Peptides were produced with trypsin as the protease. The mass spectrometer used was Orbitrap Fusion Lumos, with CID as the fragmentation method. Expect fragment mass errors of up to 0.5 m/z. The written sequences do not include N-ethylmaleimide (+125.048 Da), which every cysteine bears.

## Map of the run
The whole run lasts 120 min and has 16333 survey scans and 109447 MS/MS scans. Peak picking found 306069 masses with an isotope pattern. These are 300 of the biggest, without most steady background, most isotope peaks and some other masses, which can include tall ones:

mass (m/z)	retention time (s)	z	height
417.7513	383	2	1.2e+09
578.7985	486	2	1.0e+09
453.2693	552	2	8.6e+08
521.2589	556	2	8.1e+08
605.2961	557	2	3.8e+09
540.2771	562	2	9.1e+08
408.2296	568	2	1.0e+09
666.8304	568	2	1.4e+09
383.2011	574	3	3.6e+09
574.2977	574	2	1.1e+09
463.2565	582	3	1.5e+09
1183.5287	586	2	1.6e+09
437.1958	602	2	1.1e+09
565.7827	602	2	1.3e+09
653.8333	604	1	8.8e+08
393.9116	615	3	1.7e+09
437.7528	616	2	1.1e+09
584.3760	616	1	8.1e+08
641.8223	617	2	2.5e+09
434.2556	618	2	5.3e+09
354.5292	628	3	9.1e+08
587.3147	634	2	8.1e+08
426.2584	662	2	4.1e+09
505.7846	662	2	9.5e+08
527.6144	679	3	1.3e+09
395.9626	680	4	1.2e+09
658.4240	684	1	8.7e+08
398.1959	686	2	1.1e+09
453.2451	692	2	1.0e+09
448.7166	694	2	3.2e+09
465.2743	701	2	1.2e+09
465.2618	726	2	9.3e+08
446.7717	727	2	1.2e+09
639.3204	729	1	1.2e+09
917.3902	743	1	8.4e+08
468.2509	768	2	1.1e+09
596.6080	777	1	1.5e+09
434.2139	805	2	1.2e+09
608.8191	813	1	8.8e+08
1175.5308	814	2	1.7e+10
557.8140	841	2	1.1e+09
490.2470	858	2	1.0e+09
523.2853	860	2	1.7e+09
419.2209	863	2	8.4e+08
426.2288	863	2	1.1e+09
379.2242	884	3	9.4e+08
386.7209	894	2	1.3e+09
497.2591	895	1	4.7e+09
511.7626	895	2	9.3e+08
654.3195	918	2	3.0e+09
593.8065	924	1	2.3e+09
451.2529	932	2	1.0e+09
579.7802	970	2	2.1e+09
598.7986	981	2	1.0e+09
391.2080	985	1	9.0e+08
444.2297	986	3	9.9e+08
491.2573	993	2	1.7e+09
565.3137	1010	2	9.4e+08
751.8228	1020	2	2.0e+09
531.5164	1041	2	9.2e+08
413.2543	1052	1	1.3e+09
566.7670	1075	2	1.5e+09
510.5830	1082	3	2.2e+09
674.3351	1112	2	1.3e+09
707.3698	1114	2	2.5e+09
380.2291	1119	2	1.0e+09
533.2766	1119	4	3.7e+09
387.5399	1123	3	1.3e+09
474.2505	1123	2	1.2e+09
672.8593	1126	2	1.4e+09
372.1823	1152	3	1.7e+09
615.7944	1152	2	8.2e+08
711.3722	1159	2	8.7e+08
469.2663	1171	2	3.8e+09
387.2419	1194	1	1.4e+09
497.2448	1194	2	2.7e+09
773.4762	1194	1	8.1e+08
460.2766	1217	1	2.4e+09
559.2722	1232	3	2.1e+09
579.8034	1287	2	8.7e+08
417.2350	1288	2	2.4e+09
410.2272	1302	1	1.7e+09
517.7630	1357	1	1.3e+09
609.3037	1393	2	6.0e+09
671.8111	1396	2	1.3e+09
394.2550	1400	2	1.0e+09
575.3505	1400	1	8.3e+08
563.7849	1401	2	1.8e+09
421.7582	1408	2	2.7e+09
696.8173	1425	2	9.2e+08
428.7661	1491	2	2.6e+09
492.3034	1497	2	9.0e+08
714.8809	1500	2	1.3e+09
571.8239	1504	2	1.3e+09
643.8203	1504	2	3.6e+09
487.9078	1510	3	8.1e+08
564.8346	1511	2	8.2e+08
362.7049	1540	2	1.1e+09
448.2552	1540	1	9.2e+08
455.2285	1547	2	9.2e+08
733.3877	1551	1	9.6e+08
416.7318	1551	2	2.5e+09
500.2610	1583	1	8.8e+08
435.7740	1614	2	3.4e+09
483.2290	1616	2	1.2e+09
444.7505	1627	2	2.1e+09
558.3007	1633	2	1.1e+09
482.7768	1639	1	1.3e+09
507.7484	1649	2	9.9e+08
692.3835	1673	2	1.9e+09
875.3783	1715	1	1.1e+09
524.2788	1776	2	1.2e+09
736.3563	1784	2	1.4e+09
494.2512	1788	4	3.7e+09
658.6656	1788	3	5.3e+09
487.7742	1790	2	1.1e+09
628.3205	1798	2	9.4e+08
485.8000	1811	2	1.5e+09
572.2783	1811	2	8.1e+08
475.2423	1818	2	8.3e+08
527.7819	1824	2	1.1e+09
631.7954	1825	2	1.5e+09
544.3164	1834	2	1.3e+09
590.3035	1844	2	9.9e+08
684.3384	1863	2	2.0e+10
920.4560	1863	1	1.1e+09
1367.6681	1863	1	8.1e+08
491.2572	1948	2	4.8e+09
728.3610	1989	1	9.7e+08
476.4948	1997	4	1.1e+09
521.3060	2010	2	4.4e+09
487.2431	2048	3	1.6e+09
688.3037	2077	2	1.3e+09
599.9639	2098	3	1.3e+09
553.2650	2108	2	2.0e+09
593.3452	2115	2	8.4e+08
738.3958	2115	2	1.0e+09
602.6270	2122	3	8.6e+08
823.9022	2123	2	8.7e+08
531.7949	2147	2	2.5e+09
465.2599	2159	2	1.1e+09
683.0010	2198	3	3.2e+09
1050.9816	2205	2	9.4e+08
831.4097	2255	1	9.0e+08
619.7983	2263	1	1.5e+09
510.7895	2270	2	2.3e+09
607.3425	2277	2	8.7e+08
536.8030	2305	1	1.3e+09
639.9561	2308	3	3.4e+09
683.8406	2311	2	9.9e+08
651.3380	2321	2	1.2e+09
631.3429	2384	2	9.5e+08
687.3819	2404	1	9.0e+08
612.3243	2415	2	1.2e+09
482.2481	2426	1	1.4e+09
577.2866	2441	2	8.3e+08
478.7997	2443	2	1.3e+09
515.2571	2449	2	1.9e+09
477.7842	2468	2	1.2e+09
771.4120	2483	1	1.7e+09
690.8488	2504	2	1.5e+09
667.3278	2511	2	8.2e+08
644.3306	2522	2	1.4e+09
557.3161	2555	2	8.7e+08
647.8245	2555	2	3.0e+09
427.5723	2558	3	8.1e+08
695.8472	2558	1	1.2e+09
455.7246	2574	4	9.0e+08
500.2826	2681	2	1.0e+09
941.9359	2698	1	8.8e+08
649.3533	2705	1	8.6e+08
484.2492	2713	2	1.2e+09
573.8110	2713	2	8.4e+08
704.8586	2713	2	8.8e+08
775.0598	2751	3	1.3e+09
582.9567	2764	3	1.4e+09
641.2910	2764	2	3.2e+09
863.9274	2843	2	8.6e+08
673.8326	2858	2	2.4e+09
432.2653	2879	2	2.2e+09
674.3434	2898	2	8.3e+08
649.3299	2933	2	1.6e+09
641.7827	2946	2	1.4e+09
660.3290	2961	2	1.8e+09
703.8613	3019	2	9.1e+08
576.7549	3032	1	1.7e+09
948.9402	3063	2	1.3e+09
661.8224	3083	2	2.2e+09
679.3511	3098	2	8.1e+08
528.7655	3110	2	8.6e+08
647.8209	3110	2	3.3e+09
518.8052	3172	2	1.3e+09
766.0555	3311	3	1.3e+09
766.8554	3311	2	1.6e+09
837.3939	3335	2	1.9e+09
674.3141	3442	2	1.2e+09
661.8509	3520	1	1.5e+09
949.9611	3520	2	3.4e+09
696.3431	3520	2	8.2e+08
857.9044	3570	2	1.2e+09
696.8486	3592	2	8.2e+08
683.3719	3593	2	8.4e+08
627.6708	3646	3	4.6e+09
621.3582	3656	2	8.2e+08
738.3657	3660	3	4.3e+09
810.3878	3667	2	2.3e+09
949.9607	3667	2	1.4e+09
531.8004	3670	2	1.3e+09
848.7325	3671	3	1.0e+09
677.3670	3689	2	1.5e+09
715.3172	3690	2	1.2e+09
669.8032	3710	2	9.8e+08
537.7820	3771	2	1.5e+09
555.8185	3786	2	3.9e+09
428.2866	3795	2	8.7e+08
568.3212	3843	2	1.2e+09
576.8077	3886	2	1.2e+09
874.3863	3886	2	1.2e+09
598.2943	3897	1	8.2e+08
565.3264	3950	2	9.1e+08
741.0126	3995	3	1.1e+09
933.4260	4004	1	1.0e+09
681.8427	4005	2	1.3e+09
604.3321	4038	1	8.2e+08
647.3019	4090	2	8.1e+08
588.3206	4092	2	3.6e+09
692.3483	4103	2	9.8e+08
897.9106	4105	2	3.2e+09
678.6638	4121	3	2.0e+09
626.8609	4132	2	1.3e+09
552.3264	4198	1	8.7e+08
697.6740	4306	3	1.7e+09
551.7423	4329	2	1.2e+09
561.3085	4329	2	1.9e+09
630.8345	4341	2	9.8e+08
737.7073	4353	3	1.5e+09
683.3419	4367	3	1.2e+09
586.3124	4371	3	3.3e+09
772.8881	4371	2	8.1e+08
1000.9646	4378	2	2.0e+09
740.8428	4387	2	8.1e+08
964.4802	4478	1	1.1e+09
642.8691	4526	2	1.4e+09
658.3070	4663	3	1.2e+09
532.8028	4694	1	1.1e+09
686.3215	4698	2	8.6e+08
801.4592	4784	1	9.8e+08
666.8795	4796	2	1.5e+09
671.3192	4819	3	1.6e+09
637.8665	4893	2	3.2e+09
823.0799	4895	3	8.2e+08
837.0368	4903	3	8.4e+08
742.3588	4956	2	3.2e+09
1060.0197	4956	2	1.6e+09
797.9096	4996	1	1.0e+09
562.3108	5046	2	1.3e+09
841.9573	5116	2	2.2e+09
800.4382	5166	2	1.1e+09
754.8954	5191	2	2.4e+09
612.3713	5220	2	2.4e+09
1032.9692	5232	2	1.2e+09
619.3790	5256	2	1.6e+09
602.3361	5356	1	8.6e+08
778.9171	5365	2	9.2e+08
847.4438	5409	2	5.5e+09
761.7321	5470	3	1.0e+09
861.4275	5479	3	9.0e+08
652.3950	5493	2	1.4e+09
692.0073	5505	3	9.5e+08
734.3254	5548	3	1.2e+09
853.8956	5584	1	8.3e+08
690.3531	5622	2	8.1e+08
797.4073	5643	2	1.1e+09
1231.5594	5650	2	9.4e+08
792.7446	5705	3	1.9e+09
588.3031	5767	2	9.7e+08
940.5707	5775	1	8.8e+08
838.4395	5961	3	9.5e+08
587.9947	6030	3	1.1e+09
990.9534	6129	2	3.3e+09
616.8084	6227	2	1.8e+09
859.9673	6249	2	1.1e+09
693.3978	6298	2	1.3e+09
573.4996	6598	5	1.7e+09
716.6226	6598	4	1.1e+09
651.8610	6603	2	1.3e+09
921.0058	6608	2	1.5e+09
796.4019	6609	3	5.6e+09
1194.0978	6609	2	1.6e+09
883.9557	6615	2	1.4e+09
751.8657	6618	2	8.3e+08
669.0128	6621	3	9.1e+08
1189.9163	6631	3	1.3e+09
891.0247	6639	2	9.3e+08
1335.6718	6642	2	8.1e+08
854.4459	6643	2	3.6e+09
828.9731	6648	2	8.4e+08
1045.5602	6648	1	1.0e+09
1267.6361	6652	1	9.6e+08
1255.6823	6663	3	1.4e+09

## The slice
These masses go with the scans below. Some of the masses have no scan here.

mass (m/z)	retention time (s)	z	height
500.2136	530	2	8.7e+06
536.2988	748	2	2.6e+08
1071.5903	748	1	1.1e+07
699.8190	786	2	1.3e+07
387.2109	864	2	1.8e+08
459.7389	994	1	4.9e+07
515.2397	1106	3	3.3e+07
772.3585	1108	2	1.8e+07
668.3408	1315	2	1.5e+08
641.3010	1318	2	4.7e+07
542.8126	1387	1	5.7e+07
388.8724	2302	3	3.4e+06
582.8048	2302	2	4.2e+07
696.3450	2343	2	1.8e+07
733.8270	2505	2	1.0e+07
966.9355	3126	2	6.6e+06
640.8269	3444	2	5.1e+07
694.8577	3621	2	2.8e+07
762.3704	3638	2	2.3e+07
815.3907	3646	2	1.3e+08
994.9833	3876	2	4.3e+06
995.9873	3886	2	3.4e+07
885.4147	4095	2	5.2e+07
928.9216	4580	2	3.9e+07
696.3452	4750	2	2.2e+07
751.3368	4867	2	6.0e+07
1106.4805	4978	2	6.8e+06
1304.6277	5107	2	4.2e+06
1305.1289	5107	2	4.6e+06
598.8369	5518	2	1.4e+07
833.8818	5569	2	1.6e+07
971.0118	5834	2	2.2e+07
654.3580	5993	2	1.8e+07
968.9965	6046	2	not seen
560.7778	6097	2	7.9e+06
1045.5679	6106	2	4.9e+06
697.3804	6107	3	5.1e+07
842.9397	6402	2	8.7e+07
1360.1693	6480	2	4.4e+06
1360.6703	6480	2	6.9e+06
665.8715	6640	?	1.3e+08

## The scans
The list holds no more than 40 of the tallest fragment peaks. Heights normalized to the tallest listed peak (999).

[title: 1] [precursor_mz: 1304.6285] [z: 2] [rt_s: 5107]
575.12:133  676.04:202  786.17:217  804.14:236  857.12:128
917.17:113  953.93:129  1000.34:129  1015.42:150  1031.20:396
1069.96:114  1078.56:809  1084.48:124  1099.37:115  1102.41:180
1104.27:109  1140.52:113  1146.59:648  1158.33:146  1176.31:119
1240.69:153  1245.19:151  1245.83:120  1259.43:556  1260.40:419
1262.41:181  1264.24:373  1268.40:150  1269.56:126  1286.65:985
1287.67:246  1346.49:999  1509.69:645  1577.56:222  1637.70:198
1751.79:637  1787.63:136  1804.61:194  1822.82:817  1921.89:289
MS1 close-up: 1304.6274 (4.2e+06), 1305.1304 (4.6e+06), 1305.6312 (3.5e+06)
Best match: VSGDVNDVANQYSLDNLQTEVTAR [very strong]
Assigned peaks:
575.12 → y5
676.04 → y6
804.14 → y7
917.17 → y8
1031.20 → y9
1146.59 → y10
1259.43 → y11
1346.49 → y12
1509.69 → y13
1637.70 → y14
1751.79 → y15
1822.82 → y16
1921.89 → y17
786.17 → b8
857.12 → b9
1099.37 → b11
1262.41 → b12
1577.56 → b15
1804.61 → b17
1787.63 → b17-NH3
1260.40 → y11 iso1

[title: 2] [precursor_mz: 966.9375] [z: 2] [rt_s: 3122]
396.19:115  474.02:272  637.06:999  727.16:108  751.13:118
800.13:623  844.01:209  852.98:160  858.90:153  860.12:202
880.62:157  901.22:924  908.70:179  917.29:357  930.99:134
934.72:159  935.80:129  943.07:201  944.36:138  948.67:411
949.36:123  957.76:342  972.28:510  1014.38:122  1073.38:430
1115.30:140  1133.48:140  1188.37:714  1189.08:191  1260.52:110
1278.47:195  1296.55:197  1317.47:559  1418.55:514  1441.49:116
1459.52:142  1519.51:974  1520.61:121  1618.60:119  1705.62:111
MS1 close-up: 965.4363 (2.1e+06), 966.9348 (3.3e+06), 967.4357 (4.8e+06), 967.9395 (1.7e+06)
Best match: LNSVTTEDTATYYCAR [very strong]
Assigned peaks:
474.02 → y3
637.06 → y4
800.13 → y5
901.22 → y6
972.28 → y7
1073.38 → y8
1188.37 → y9
1317.47 → y10
1418.55 → y11
1519.51 → y12
1618.60 → y13
1705.62 → y14
860.12 → b8
1133.48 → b11
1296.55 → b12
1459.52 → b13
396.19 → b4-H2O
727.16 → b7-H2O
944.36 → b9-NH3
1014.38 → b10-H2O
1115.30 → b11-H2O
1278.47 → b12-H2O
1441.49 → b13-H2O
957.76 → precursor-H2O 2+
1520.61 → y12 iso1

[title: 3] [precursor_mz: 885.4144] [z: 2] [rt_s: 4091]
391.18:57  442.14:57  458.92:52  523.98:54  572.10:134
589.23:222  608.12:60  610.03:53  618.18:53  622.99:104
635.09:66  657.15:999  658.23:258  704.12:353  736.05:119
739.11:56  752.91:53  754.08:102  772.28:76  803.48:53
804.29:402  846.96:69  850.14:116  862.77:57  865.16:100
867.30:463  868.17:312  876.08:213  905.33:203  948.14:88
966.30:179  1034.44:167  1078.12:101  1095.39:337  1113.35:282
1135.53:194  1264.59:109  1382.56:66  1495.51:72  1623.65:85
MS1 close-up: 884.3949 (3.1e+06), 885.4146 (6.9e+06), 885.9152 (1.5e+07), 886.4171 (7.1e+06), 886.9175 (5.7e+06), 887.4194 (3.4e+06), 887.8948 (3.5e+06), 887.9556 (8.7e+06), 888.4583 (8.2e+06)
Best match: DFNEETETFPTALQK [very strong]
Assigned peaks:
657.15 → y6
804.29 → y7
905.33 → y8
1034.44 → y9
1135.53 → y10
1264.59 → y11
754.08 → y13 2+
635.09 → b5
736.05 → b6
865.16 → b7
966.30 → b8
1113.35 → b9
1382.56 → b12
1495.51 → b13
1623.65 → b14
442.14 → y4-NH3
618.18 → b5-NH3
948.14 → b8-H2O
1095.39 → b9-H2O
876.08 → precursor-H2O 2+
658.23 → y6 iso1

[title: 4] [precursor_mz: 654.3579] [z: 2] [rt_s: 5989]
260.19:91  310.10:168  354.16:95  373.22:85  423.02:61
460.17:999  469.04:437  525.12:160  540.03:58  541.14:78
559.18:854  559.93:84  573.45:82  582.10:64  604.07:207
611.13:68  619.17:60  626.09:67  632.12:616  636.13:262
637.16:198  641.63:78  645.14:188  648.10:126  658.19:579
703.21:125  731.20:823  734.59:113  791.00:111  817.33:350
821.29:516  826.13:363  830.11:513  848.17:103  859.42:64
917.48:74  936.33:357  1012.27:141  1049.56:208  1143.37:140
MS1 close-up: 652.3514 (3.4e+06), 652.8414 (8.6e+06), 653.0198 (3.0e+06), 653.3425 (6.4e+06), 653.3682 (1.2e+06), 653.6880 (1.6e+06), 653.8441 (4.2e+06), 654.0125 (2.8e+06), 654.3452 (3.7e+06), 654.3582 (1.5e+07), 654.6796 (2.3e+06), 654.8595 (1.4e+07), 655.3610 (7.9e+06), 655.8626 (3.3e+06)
Best match: EELDYVVSILK [very strong]
Assigned peaks:
260.19 → y2
373.22 → y3
460.17 → y4
559.18 → y5
658.19 → y6
821.29 → y7
936.33 → y8
1049.56 → y9
525.12 → y9 2+
848.17 → b7
541.14 → y5-H2O
632.12 → b5-H2O
731.20 → b6-H2O
830.11 → b7-H2O
1143.37 → b10-H2O
469.04 → b4-H2O or y8 2+
645.14 → precursor-H2O 2+

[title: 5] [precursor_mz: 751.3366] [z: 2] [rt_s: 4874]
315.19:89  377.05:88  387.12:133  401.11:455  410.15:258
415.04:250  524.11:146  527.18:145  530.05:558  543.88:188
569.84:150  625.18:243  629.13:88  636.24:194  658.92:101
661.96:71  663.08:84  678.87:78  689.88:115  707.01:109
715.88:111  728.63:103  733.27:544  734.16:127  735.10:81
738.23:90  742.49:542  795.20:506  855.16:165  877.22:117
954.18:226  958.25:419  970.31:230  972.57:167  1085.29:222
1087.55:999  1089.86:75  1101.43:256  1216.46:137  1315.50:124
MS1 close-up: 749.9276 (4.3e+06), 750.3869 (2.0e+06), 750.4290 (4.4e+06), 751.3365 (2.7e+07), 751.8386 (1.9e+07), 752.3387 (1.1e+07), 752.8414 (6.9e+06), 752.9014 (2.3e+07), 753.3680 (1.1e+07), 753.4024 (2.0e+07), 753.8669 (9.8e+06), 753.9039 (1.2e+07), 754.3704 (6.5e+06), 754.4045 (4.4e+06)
Best match: WCEYGLTFTEK [very strong]
Assigned peaks:
377.05 → y3
524.11 → y4
625.18 → y5
738.23 → y6
795.20 → y7
958.25 → y8
1087.55 → y9
1315.50 → y10
415.04 → b2
543.88 → b3
707.01 → b4
877.22 → b6
387.12 → a2
678.87 → a4
742.49 → precursor-H2O 2+

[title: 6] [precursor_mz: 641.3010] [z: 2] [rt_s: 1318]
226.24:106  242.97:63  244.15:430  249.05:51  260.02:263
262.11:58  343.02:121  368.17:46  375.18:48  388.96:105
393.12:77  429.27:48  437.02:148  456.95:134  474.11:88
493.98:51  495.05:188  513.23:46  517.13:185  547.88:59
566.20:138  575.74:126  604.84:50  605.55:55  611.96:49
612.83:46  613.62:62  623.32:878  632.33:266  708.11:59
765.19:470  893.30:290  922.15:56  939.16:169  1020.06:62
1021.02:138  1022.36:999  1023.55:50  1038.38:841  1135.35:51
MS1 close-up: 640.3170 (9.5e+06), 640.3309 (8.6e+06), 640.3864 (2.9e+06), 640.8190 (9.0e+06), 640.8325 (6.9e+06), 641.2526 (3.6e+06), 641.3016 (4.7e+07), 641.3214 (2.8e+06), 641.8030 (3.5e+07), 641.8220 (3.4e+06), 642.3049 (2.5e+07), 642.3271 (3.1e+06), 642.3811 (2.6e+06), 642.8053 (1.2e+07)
Best match: MQEQGAYMVPK [very strong]
Assigned peaks:
244.15 → y2
343.02 → y3
474.11 → y4
708.11 → y6
765.19 → y7
893.30 → y8
1022.36 → y9
575.74 → y10 2+
260.02 → b2
388.96 → b3
517.13 → b4
939.16 → b8
1038.38 → b9
1135.35 → b10
242.97 → b2-NH3
922.15 → b8-NH3
632.33 → precursor-H2O 2+
1023.55 → y9 iso1

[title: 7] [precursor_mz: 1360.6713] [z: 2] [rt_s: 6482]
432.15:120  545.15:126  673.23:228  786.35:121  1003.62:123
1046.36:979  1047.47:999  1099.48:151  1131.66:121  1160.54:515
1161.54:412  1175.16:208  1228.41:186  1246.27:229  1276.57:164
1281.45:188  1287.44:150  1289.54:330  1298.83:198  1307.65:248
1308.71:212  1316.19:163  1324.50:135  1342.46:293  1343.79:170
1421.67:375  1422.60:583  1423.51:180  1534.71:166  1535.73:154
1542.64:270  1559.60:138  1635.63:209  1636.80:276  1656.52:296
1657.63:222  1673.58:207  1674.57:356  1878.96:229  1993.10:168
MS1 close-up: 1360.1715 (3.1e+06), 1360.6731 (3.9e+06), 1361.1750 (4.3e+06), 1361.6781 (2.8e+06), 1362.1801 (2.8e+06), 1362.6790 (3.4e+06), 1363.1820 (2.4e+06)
Best match: AGEINENNNQTLNFNPYLQIDLGK at M+1 [strong]; or AGEINENNNQTLNFN(+0.98)PYLQIDLGK [very weak]
The extra dalton could be deamidation or an isotope peak.
Assigned peaks (first sequence):
432.15 → y4
545.15 → y5
673.23 → y6
786.35 → y7
1046.36 → y9
1160.54 → y10
1307.65 → y11
1421.67 → y12
1534.71 → y13
1635.63 → y14
1175.16 → y20 2+
1324.50 → y23 2+
1559.60 → b14
1673.58 → b15
1289.54 → y11-H2O
1281.45 → b12-NH3
1542.64 → b14-NH3
1656.52 → b15-NH3
1161.54 → y10 iso1
1308.71 → y11 iso1
1535.73 → y13 iso1
1657.63 → b15-NH3 iso1

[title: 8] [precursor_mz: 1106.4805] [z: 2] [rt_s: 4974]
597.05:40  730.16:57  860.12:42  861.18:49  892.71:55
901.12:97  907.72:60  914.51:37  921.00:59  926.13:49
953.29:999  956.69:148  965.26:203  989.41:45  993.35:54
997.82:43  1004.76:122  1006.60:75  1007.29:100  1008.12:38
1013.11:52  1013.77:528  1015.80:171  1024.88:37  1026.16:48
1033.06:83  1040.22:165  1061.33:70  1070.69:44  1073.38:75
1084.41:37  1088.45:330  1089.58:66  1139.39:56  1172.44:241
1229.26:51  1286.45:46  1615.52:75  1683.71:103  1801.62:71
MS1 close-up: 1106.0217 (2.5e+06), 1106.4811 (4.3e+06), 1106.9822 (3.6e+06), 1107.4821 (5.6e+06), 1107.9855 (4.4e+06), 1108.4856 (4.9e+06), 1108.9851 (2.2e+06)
Best match: ANPDMPHYFVGSGNQWGATY [very strong]
Assigned peaks:
597.05 → y5
1040.22 → y10
1139.39 → y11
1286.45 → y12
1683.71 → y15
907.72 → y16 2+
1013.77 → y18 2+
926.13 → b8
1073.38 → b9
1172.44 → b10
1229.26 → b11
1615.52 → b15
1801.62 → b16
901.12 → b16 2+
1015.80 → b19 2+
1004.76 → y18-H2O 2+
1007.29 → b19-NH3 2+ or b19-H2O 2+

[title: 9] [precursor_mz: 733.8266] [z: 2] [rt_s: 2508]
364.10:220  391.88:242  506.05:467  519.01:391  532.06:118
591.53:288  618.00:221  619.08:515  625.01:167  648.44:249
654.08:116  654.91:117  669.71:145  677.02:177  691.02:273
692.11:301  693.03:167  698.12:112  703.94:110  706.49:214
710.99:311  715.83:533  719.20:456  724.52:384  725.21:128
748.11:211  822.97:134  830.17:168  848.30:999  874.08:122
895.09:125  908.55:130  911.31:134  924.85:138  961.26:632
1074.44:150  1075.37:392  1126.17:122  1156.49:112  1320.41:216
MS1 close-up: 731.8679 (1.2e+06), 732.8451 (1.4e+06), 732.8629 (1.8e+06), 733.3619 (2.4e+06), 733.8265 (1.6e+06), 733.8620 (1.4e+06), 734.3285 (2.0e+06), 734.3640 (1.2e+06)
Best match: CYNIETVEDQK [very strong]
Assigned peaks:
519.01 → y4
618.00 → y5
719.20 → y6
848.30 → y7
961.26 → y8
1075.37 → y9
391.88 → b2
506.05 → b3
619.08 → b4
748.11 → b5
1320.41 → b10
830.17 → y7-H2O
364.10 → a2
724.52 → precursor-H2O 2+

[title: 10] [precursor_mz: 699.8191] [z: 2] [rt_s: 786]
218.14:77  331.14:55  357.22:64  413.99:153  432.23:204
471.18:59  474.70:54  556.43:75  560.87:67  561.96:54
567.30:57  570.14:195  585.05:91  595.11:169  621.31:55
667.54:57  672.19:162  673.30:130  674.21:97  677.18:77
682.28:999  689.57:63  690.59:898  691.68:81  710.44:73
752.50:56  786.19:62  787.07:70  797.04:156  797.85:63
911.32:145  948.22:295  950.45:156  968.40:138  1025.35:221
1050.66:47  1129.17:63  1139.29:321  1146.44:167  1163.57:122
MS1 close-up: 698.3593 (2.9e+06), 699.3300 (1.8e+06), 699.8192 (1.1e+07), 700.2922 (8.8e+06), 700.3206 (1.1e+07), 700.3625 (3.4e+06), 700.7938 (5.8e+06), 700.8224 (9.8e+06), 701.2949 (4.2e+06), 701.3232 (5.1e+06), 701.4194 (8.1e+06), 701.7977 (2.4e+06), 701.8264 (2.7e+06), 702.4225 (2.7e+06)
Best match: QMNGGNSDYTIAK [very strong]
Assigned peaks:
218.14 → y2
331.14 → y3
432.23 → y4
595.11 → y5
710.44 → y6
797.04 → y7
911.32 → y8
968.40 → y9
1025.35 → y10
1139.29 → y11
570.14 → y11 2+
357.22 → b3-NH3
413.99 → b4-NH3
471.18 → b5-NH3
585.05 → b6-NH3
672.19 → b7-NH3
786.19 → b8-H2O
787.07 → b8-NH3
950.45 → y9-H2O or b9-NH3
690.59 → precursor-H2O 2+
797.85 → y7 iso1

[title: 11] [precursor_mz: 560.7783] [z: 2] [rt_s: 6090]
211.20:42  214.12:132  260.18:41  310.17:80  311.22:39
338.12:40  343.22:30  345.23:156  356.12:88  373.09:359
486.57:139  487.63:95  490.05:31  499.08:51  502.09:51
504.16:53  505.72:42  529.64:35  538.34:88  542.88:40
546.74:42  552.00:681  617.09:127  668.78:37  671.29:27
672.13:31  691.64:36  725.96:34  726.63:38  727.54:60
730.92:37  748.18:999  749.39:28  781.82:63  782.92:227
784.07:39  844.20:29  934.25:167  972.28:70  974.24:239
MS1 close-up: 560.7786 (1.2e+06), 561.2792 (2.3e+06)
Best match: WWMDEILK [very strong]
Assigned peaks:
260.18 → y2
502.09 → y4
617.09 → y5
748.18 → y6
934.25 → y7
504.16 → b3
974.24 → b7
356.12 → y3-NH3
345.23 → a2
373.09 → y3 or b2
552.00 → precursor-H2O 2+

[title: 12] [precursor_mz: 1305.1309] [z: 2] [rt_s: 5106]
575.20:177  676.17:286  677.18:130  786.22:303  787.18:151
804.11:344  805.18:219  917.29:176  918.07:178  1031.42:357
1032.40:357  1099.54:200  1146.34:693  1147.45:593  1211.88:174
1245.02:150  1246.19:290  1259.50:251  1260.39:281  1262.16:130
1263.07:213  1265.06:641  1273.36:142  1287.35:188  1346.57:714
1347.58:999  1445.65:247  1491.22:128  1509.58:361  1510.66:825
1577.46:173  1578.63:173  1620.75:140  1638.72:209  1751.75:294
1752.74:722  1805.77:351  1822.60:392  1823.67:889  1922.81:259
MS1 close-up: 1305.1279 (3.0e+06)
Against scan 1, this peptide measures about 1.00 Da heavier. Recurring here: scan 1's b8, b11, b15, y5, y6, y7 and y8.
Best match: VSGDVNDVANQYSLDN(+0.98)LQTEVTAR [weak]; or VSGDVNDVANQYSLDNLQTEVTAR at M+1 [very weak]
The extra dalton could be deamidation or an isotope peak.
Assigned peaks (first sequence):
575.20 → y5
676.17 → y6
804.11 → y7
917.29 → y8
1147.45 → y10
1260.39 → y11
1347.58 → y12
1510.66 → y13
1638.72 → y14
1752.74 → y15
1823.67 → y16
1922.81 → y17
1211.88 → y22 2+
786.22 → b8
1099.54 → b11
1577.46 → b15
1805.77 → b17
1620.75 → y14-H2O
677.18 → y6 iso1
787.18 → b8 iso1
805.18 → y7 iso1
1578.63 → b15 iso1

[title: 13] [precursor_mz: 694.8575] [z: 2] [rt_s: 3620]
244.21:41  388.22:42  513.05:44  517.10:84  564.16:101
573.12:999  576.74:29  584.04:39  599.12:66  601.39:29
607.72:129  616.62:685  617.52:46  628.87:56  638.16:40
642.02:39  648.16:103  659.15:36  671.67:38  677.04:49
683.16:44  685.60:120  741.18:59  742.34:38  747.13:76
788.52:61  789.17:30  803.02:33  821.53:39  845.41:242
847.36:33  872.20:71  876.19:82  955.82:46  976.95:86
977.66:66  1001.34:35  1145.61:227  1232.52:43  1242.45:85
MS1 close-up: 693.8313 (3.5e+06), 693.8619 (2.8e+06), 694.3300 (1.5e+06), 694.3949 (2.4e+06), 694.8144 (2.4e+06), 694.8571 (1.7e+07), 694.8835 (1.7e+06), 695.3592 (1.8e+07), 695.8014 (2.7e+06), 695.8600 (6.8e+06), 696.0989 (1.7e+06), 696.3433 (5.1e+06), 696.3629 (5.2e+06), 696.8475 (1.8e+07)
Best match: GVSPATEVMEQIK [very strong]
Assigned peaks:
388.22 → y3
517.10 → y4
648.16 → y5
747.13 → y6
876.19 → y7
573.12 → y10 2+
1232.52 → y11
616.62 → y11 2+
513.05 → b6
642.02 → b7
741.18 → b8
872.20 → b9
1001.34 → b10
1242.45 → b12
564.16 → y10-H2O 2+
607.72 → y11-H2O 2+
685.60 → precursor-H2O 2+

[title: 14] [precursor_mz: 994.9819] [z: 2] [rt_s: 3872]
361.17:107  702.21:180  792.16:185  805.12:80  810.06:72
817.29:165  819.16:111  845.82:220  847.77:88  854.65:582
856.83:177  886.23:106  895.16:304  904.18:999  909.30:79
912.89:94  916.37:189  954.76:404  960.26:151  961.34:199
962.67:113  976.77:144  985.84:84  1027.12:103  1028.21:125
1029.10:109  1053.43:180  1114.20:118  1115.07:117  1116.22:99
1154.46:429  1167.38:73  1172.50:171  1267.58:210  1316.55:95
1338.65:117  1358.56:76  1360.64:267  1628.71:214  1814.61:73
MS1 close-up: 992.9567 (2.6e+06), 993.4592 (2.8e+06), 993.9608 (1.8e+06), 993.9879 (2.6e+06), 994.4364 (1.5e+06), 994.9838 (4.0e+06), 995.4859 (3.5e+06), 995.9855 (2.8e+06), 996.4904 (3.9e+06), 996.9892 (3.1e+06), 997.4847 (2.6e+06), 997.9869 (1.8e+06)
Best match: FEEGSTAITHVDLIDGER [very strong]
Assigned peaks:
361.17 → y3
702.21 → y6
916.37 → y8
1053.43 → y9
1154.46 → y10
1267.58 → y11
1338.65 → y12
856.83 → y16 2+
1172.50 → b11
1628.71 → b15
1814.61 → b17
817.29 → y7 or b8-H2O
985.84 → precursor-H2O 2+

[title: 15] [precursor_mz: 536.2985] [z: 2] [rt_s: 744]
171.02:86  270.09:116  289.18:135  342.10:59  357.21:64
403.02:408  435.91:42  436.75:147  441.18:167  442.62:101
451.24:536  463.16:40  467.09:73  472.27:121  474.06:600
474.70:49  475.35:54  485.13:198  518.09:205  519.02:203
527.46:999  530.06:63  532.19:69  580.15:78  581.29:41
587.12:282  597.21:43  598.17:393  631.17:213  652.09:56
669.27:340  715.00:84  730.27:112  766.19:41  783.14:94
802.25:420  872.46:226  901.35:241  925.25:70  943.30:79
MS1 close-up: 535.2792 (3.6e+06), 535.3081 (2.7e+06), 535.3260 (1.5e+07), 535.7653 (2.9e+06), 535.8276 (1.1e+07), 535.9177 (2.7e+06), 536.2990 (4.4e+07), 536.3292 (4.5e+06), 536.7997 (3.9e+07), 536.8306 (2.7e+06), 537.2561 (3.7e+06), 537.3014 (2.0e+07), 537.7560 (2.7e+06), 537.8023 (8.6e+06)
Best match: AVVSQLANNR [very strong]
Assigned peaks:
289.18 → y2
403.02 → y3
474.06 → y4
587.12 → y5
802.25 → y7
901.35 → y8
451.24 → y8 2+
171.02 → b2
270.09 → b3
357.21 → b4
485.13 → b5
598.17 → b6
669.27 → b7
783.14 → b8
467.09 → b5-H2O
580.15 → b6-H2O
652.09 → b7-NH3
766.19 → b8-NH3
527.46 → precursor-H2O 2+

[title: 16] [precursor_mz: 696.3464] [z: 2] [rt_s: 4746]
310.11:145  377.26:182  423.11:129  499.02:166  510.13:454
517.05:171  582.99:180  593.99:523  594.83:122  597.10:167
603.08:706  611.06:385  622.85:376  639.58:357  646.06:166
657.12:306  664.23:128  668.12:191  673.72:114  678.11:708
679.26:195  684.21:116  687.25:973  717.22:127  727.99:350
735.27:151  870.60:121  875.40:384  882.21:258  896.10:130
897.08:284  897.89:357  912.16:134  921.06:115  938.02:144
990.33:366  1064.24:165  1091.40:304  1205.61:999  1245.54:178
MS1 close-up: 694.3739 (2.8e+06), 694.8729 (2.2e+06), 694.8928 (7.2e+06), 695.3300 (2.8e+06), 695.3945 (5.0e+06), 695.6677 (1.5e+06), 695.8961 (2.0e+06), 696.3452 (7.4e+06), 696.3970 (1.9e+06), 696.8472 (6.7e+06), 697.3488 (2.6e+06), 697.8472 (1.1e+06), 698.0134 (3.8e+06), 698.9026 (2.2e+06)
Best match: SVNTDFAFSLYK [very strong]
Assigned peaks:
310.11 → y2
423.11 → y3
510.13 → y4
657.12 → y5
727.99 → y6
875.40 → y7
990.33 → y8
1091.40 → y9
1205.61 → y10
603.08 → y10 2+
517.05 → b5
664.23 → b6
735.27 → b7
882.21 → b8
1245.54 → b11
499.02 → b5-H2O
646.06 → b6-H2O
717.22 → b7-H2O
1064.24 → b10-H2O
687.25 → precursor-H2O 2+

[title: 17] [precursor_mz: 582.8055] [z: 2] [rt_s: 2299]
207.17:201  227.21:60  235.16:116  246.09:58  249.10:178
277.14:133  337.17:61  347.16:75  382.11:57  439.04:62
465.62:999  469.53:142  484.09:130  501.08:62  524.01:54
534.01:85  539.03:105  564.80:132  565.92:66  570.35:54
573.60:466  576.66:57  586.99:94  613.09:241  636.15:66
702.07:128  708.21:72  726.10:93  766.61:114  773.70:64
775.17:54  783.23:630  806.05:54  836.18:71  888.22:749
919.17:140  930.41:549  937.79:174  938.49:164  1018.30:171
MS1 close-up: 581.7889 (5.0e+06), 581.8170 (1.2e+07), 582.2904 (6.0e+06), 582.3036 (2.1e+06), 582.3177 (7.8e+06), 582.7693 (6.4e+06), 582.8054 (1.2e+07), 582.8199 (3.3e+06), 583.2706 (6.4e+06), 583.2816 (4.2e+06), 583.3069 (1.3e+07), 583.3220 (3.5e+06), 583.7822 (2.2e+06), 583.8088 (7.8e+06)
Best match: SFFGLEHTVK [very strong]
Assigned peaks:
246.09 → y2
347.16 → y3
484.09 → y4
613.09 → y5
726.10 → y6
783.23 → y7
930.41 → y8
465.62 → y8 2+
539.03 → y9 2+
235.16 → b2
382.11 → b3
439.04 → b4
919.17 → b8
1018.30 → b9
708.21 → y6-H2O
534.01 → b5-H2O
207.17 → a2
524.01 → a5
573.60 → precursor-H2O 2+

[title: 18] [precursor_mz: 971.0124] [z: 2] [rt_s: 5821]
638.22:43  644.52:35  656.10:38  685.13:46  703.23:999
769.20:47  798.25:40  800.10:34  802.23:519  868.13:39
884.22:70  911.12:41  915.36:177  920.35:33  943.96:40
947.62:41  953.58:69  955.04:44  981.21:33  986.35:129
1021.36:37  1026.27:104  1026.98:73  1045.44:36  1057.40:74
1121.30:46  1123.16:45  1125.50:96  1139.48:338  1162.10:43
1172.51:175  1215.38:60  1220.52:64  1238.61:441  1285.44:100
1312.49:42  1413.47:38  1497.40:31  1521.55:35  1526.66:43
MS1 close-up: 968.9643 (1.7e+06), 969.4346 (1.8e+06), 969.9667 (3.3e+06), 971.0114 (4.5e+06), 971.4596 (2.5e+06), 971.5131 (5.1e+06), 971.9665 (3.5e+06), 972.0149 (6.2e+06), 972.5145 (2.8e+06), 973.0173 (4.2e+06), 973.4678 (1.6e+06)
Best match: LDGELQLDAAIVPSVGESK [very strong]
Assigned peaks:
703.23 → y7
802.23 → y8
915.36 → y9
986.35 → y10
1057.40 → y11
1172.51 → y12
1285.44 → y13
1526.66 → y15
656.10 → b6
769.20 → b7
884.22 → b8
1026.27 → b10
1139.48 → b11
1238.61 → b12
1521.55 → b15
685.13 → y7-H2O
638.22 → b6-H2O
1220.52 → b12-H2O

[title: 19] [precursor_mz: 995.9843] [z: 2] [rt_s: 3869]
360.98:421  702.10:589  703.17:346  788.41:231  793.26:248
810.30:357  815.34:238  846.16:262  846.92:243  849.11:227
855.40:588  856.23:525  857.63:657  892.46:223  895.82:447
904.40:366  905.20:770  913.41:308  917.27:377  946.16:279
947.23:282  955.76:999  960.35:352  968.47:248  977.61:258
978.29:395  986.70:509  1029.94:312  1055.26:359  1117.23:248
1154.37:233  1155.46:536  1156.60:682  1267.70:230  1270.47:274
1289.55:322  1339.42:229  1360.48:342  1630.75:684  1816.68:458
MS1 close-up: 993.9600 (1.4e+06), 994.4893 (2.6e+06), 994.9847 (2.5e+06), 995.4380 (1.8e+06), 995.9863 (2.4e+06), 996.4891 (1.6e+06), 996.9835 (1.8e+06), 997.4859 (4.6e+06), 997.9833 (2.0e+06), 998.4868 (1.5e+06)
Best match: FEEGSTAITHVDLIDGER at M+2 [very weak]
Assigned peaks:
360.98 → y3
702.10 → y6
1267.70 → y11
815.34 → b15 2+
1154.37 → y10 or b11-H2O
703.17 → y6 iso1

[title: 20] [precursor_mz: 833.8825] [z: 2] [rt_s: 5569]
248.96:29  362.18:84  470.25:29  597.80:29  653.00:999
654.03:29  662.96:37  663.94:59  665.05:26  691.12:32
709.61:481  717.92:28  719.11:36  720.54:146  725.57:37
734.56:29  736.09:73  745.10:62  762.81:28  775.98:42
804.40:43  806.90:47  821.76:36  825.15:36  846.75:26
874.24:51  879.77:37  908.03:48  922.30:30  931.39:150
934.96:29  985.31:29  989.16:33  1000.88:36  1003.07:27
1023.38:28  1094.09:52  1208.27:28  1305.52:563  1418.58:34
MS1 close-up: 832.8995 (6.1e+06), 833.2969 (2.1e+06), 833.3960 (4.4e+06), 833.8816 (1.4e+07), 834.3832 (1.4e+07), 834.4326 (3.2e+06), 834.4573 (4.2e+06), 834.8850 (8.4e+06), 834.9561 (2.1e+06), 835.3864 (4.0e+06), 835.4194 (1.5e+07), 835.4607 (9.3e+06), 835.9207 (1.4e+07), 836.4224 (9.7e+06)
Best match: TFLPNYGEFYEMR [very strong]
Assigned peaks:
745.10 → y5
874.24 → y6
931.39 → y7
1208.27 → y9
1305.52 → y10
653.00 → y10 2+
1418.58 → y11
709.61 → y11 2+
248.96 → b2
362.18 → b3
736.09 → b6
922.30 → b8
719.11 → b6-NH3

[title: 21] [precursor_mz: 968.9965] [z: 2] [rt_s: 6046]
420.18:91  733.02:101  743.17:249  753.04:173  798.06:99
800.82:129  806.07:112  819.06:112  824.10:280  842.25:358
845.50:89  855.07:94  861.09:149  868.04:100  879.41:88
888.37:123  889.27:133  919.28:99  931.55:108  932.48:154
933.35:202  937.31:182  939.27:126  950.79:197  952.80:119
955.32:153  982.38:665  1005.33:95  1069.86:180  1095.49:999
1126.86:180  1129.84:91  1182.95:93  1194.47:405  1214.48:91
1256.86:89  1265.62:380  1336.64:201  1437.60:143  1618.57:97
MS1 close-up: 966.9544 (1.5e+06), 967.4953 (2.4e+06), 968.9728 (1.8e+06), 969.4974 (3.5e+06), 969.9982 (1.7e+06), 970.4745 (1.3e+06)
Best match: ALDSITAAVINDDFATTAK [very strong]
Assigned peaks:
420.18 → y4
753.04 → y7
982.38 → y9
1095.49 → y10
1194.47 → y11
1265.62 → y12
1336.64 → y13
1437.60 → y14
933.35 → y18 2+
743.17 → b8
842.25 → b9
955.32 → b10
1618.57 → b16
937.31 → b10-H2O
868.04 → y8 or y17-H2O 2+

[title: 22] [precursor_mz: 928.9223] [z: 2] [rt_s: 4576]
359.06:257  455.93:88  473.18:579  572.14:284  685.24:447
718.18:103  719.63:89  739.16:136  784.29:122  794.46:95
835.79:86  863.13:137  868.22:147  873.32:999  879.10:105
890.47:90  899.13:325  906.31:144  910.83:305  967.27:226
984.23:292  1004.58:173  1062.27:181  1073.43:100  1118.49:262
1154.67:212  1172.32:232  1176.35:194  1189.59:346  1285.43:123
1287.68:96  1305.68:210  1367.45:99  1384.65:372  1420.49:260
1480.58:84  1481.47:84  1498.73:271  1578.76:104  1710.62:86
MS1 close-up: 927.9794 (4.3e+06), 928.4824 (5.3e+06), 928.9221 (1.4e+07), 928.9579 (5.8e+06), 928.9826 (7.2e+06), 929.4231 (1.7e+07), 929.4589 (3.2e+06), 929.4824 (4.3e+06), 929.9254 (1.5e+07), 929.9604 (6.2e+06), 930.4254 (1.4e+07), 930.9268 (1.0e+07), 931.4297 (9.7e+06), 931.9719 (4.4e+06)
Best match: MFGTDENYDVIVNPDK [very strong]
Assigned peaks:
359.06 → y3
473.18 → y4
572.14 → y5
685.24 → y6
784.29 → y7
899.13 → y8
1062.27 → y9
1176.35 → y10
1305.68 → y11
1420.49 → y12
1578.76 → y14
1073.43 → b9
1172.32 → b10
1285.43 → b11
1384.65 → b12
1498.73 → b13
1710.62 → b15
1367.45 → b12-NH3
1480.58 → b13-H2O
1481.47 → b13-NH3

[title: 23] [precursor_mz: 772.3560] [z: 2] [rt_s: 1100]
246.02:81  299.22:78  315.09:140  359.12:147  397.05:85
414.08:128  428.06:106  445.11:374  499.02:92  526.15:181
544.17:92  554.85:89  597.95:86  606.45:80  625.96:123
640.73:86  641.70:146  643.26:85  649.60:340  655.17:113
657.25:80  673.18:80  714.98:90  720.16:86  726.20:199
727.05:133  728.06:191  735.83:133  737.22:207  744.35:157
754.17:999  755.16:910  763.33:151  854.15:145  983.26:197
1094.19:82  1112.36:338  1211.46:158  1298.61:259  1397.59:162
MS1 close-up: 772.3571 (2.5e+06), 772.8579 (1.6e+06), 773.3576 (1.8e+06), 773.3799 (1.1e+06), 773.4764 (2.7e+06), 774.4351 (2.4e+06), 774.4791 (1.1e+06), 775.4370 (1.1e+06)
Best match: NMSVEEQAEEIHK [very strong]
Assigned peaks:
397.05 → y3
526.15 → y4
655.17 → y5
726.20 → y6
854.15 → y7
428.06 → y7 2+
983.26 → y8
1112.36 → y9
1211.46 → y10
606.45 → y10 2+
1298.61 → y11
649.60 → y11 2+
246.02 → b2
1397.59 → b12
640.73 → y11-H2O 2+
315.09 → b3-H2O
414.08 → b4-H2O
544.17 → b5-NH3
673.18 → b6-NH3
763.33 → precursor-H2O 2+

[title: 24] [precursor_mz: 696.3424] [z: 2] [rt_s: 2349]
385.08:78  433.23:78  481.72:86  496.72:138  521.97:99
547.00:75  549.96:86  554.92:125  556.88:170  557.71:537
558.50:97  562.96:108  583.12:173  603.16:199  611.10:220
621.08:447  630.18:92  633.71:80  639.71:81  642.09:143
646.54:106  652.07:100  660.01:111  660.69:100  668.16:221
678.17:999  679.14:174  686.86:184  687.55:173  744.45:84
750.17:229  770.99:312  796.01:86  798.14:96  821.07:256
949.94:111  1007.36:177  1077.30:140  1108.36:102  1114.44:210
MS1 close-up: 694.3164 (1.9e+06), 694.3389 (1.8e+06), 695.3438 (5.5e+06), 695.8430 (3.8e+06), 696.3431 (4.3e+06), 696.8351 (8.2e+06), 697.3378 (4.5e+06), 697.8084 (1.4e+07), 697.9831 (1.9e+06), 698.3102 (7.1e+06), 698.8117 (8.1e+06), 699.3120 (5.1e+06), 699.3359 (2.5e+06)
Best match: GILTGEAEPDYAR [very strong]
Assigned peaks:
621.08 → y5
750.17 → y6
821.07 → y7
1007.36 → y9
1108.36 → y10
611.10 → y11 2+
385.08 → b4
642.09 → b7
770.99 → b8
603.16 → y5-H2O

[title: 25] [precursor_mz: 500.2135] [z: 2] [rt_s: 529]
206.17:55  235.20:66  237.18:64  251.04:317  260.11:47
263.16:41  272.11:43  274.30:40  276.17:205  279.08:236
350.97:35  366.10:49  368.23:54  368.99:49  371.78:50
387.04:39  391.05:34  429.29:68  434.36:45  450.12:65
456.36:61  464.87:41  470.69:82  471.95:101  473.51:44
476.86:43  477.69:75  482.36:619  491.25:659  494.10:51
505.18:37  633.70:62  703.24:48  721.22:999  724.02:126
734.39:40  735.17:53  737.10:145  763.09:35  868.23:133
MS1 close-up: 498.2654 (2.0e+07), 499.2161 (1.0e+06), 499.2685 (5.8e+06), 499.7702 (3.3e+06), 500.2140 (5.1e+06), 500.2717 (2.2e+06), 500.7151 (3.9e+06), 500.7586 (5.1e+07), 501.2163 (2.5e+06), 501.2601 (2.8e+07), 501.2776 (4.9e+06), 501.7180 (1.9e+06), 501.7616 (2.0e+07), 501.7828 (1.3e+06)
Best match: MFSENDTR [very strong]
Assigned peaks:
276.17 → y2
391.05 → y3
505.18 → y4
721.22 → y6
868.23 → y7
279.08 → b2
366.10 → b3
724.02 → b6
703.24 → y6-H2O
251.04 → a2
491.25 → precursor-H2O 2+

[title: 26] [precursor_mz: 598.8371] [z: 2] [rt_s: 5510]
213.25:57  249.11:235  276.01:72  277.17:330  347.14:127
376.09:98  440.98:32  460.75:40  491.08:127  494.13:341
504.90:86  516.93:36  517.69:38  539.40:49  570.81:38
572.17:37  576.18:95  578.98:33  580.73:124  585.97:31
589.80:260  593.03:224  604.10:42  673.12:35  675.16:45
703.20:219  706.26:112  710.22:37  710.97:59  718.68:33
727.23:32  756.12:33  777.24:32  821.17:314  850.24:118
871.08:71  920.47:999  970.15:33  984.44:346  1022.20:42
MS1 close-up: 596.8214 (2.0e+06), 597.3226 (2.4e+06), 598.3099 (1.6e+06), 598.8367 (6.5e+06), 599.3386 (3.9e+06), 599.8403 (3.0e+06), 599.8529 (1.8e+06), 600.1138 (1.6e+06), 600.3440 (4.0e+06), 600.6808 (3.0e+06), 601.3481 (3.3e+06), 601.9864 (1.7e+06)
Best match: YIVDIVFATR [very strong]
Assigned peaks:
276.01 → y2
347.14 → y3
494.13 → y4
593.03 → y5
706.26 → y6
821.17 → y7
920.47 → y8
460.75 → y8 2+
277.17 → b2
376.09 → b3
491.08 → b4
604.10 → b5
703.20 → b6
850.24 → b7
1022.20 → b9
249.11 → a2
675.16 → a6
576.18 → y5-NH3 or a5
589.80 → precursor-H2O 2+

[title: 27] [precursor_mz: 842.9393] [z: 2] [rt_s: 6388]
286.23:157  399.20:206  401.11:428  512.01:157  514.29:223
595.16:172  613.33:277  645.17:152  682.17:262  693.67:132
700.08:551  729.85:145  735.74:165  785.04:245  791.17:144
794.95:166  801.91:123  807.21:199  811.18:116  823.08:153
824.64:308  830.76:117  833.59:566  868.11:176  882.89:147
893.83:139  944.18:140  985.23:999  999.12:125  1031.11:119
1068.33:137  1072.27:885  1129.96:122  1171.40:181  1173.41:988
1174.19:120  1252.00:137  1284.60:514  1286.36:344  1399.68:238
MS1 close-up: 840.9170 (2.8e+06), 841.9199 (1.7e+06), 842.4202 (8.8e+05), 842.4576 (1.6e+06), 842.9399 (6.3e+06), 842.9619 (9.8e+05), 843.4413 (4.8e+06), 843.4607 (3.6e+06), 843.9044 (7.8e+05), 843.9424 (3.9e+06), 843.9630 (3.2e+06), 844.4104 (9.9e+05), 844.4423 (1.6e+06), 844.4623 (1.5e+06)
Best match: WVLLTSPQDMLPER [very strong]
Assigned peaks:
401.11 → y3
514.29 → y4
645.17 → y5
985.23 → y8
1072.27 → y9
1173.41 → y10
1286.36 → y11
1399.68 → y12
286.23 → b2
399.20 → b3
512.01 → b4
613.33 → b5
700.08 → b6
1171.40 → b10
1284.60 → b11
595.16 → b5-H2O
682.17 → b6-H2O
833.59 → precursor-H2O 2+

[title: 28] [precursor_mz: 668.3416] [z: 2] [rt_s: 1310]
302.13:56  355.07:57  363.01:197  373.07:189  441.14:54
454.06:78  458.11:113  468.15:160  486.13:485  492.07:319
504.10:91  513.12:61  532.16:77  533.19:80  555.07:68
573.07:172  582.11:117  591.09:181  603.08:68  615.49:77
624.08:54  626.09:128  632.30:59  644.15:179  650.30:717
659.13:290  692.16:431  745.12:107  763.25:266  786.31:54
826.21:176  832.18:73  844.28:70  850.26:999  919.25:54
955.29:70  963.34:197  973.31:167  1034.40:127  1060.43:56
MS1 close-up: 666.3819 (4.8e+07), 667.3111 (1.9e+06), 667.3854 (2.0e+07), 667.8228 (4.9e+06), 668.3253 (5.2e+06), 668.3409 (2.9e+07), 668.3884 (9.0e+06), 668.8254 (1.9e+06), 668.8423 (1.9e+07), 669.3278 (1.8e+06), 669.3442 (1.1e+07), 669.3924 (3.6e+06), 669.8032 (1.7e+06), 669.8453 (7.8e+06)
Best match: TAEAISATVESTR [very strong]
Assigned peaks:
363.01 → y3
492.07 → y4
591.09 → y5
692.16 → y6
763.25 → y7
850.26 → y8
963.34 → y9
1034.40 → y10
582.11 → y11 2+
302.13 → b3
373.07 → b4
486.13 → b5
644.15 → b7
745.12 → b8
844.28 → b9
973.31 → b10
1060.43 → b11
832.18 → y8-H2O
355.07 → b4-H2O
468.15 → b5-H2O
555.07 → b6-H2O
626.09 → b7-H2O
826.21 → b9-H2O
955.29 → b10-H2O
458.11 → a5
659.13 → precursor-H2O 2+

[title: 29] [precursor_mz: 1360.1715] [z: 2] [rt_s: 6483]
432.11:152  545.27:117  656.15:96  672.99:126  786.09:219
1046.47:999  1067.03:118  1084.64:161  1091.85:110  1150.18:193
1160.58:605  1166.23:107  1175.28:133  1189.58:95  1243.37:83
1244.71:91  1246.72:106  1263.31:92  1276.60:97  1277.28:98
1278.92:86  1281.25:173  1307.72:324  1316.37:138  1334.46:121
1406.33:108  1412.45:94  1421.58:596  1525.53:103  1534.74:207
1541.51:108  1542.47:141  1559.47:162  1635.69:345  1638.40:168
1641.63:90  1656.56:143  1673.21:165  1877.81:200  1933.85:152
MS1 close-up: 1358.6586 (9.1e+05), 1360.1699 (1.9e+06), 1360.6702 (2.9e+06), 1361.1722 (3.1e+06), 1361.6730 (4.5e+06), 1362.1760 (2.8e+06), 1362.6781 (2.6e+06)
Best match: AGEINENNNQTLNFNPYLQIDLGK [very strong]
Assigned peaks:
432.11 → y4
545.27 → y5
672.99 → y6
786.09 → y7
1046.47 → y9
1160.58 → y10
1307.72 → y11
1421.58 → y12
1534.74 → y13
1635.69 → y14
1877.81 → y16
1175.28 → y20 2+
1084.64 → b10
1412.45 → b13
1559.47 → b14
1933.85 → b17
656.15 → y6-NH3
1541.51 → b14-H2O
1542.47 → b14-NH3
1656.56 → b15-NH3

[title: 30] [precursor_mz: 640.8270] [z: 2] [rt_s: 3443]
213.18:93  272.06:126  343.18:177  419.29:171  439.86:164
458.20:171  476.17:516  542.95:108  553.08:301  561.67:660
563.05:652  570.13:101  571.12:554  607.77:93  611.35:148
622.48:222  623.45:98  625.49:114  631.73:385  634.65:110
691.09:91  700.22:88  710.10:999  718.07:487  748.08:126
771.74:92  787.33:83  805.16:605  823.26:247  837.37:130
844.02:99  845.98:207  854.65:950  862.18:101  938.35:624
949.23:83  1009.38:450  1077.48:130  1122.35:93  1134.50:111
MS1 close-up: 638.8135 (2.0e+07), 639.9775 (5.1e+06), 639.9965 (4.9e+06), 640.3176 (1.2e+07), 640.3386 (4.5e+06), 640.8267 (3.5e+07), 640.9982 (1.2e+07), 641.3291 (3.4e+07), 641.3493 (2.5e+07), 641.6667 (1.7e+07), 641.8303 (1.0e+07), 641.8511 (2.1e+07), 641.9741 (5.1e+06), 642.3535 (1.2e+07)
Best match: SALADIFSGSQGK [very strong]
Assigned peaks:
419.29 → y4
476.17 → y5
563.05 → y6
710.10 → y7
823.26 → y8
938.35 → y9
1009.38 → y10
1122.35 → y11
561.67 → y11 2+
272.06 → b3
343.18 → b4
458.20 → b5
571.12 → b6
718.07 → b7
805.16 → b8
862.18 → b9
949.23 → b10
1077.48 → b11
1134.50 → b12
700.22 → b7-H2O
787.33 → b8-H2O
631.73 → precursor-H2O 2+

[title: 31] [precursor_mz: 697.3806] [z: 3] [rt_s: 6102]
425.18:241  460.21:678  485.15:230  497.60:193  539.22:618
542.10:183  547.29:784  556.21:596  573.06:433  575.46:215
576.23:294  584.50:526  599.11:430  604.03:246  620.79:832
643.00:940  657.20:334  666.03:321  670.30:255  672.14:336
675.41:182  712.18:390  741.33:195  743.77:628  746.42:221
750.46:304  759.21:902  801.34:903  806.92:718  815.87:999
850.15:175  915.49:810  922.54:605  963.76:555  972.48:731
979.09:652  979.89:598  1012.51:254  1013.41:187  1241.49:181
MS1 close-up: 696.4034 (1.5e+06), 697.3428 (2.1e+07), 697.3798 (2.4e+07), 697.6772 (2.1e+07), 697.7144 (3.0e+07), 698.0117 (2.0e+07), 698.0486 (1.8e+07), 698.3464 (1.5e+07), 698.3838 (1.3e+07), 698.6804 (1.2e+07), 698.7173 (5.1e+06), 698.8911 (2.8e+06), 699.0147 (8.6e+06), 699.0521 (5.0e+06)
Best match: GVHIYNLGTGVGYSVLDVVK [strong]
Assigned peaks:
460.21 → y4
573.06 → y5
672.14 → y6
759.21 → y7
979.09 → y9
1012.51 → b10
556.21 → b11 2+
584.50 → b12 2+
815.87 → b16 2+
972.48 → b19 2+
741.33 → y7-H2O
497.60 → b10-H2O 2+
575.46 → b12-H2O 2+
542.10 → a5
666.03 → b13 2+ or b6-H2O
922.54 → y8 or b18 2+
1013.41 → b10 iso1

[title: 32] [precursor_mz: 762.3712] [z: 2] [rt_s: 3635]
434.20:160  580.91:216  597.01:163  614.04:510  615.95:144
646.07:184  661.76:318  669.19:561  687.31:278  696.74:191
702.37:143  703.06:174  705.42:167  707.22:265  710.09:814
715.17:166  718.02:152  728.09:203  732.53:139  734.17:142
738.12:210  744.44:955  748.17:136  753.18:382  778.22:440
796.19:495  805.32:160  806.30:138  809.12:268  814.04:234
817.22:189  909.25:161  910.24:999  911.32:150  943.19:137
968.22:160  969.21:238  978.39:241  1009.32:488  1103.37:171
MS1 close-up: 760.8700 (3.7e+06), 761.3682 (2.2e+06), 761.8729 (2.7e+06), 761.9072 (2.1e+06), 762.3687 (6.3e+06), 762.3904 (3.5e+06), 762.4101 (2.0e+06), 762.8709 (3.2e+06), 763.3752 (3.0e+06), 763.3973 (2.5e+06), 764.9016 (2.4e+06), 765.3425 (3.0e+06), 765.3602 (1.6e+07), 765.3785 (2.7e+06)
Best match: SAQDLVTVEFSGDR [strong]
Assigned peaks:
434.20 → y4
580.91 → y5
710.09 → y6
809.12 → y7
910.24 → y8
1009.32 → y9
614.04 → b6
715.17 → b7
814.04 → b8
943.19 → b9
597.01 → b6-NH3
796.19 → b8-H2O
753.18 → precursor-H2O 2+
911.32 → y8 iso1

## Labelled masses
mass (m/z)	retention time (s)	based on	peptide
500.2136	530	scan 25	MFSENDTR
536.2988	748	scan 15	AVVSQLANNR
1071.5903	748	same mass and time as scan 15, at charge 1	AVVSQLANNR
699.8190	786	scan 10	QMNGGNSDYTIAK
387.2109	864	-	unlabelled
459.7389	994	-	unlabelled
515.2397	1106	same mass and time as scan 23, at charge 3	NMSVEEQAEEIHK
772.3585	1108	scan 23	NMSVEEQAEEIHK
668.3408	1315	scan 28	TAEAISATVESTR
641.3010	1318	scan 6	MQEQGAYMVPK
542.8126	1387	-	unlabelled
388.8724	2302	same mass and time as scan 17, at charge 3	SFFGLEHTVK
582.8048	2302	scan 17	SFFGLEHTVK
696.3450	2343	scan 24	GILTGEAEPDYAR
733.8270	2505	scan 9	CYNIETVEDQK
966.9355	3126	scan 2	LNSVTTEDTATYYCAR
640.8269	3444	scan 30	SALADIFSGSQGK
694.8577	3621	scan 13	GVSPATEVMEQIK
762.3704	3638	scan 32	SAQDLVTVEFSGDR
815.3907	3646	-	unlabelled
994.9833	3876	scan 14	FEEGSTAITHVDLIDGER
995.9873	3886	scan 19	FEEGSTAITHVDLIDGER at M+2 (only a guess)
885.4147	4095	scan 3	DFNEETETFPTALQK
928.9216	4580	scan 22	MFGTDENYDVIVNPDK
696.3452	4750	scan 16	SVNTDFAFSLYK
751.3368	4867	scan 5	WCEYGLTFTEK
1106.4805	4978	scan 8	ANPDMPHYFVGSGNQWGATY
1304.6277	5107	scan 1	VSGDVNDVANQYSLDNLQTEVTAR
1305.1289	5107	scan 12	VSGDVNDVANQYSLDN(+0.98)LQTEVTAR (uncertain)
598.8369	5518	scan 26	YIVDIVFATR
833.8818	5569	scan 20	TFLPNYGEFYEMR
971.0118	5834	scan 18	LDGELQLDAAIVPSVGESK
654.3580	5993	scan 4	EELDYVVSILK
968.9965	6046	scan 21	ALDSITAAVINDDFATTAK
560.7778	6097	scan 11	WWMDEILK
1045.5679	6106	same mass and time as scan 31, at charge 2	GVHIYNLGTGVGYSVLDVVK
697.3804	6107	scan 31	GVHIYNLGTGVGYSVLDVVK
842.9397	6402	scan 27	WVLLTSPQDMLPER
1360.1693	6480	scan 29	AGEINENNNQTLNFNPYLQIDLGK
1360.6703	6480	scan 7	AGEINENNNQTLNFNPYLQIDLGK at M+1
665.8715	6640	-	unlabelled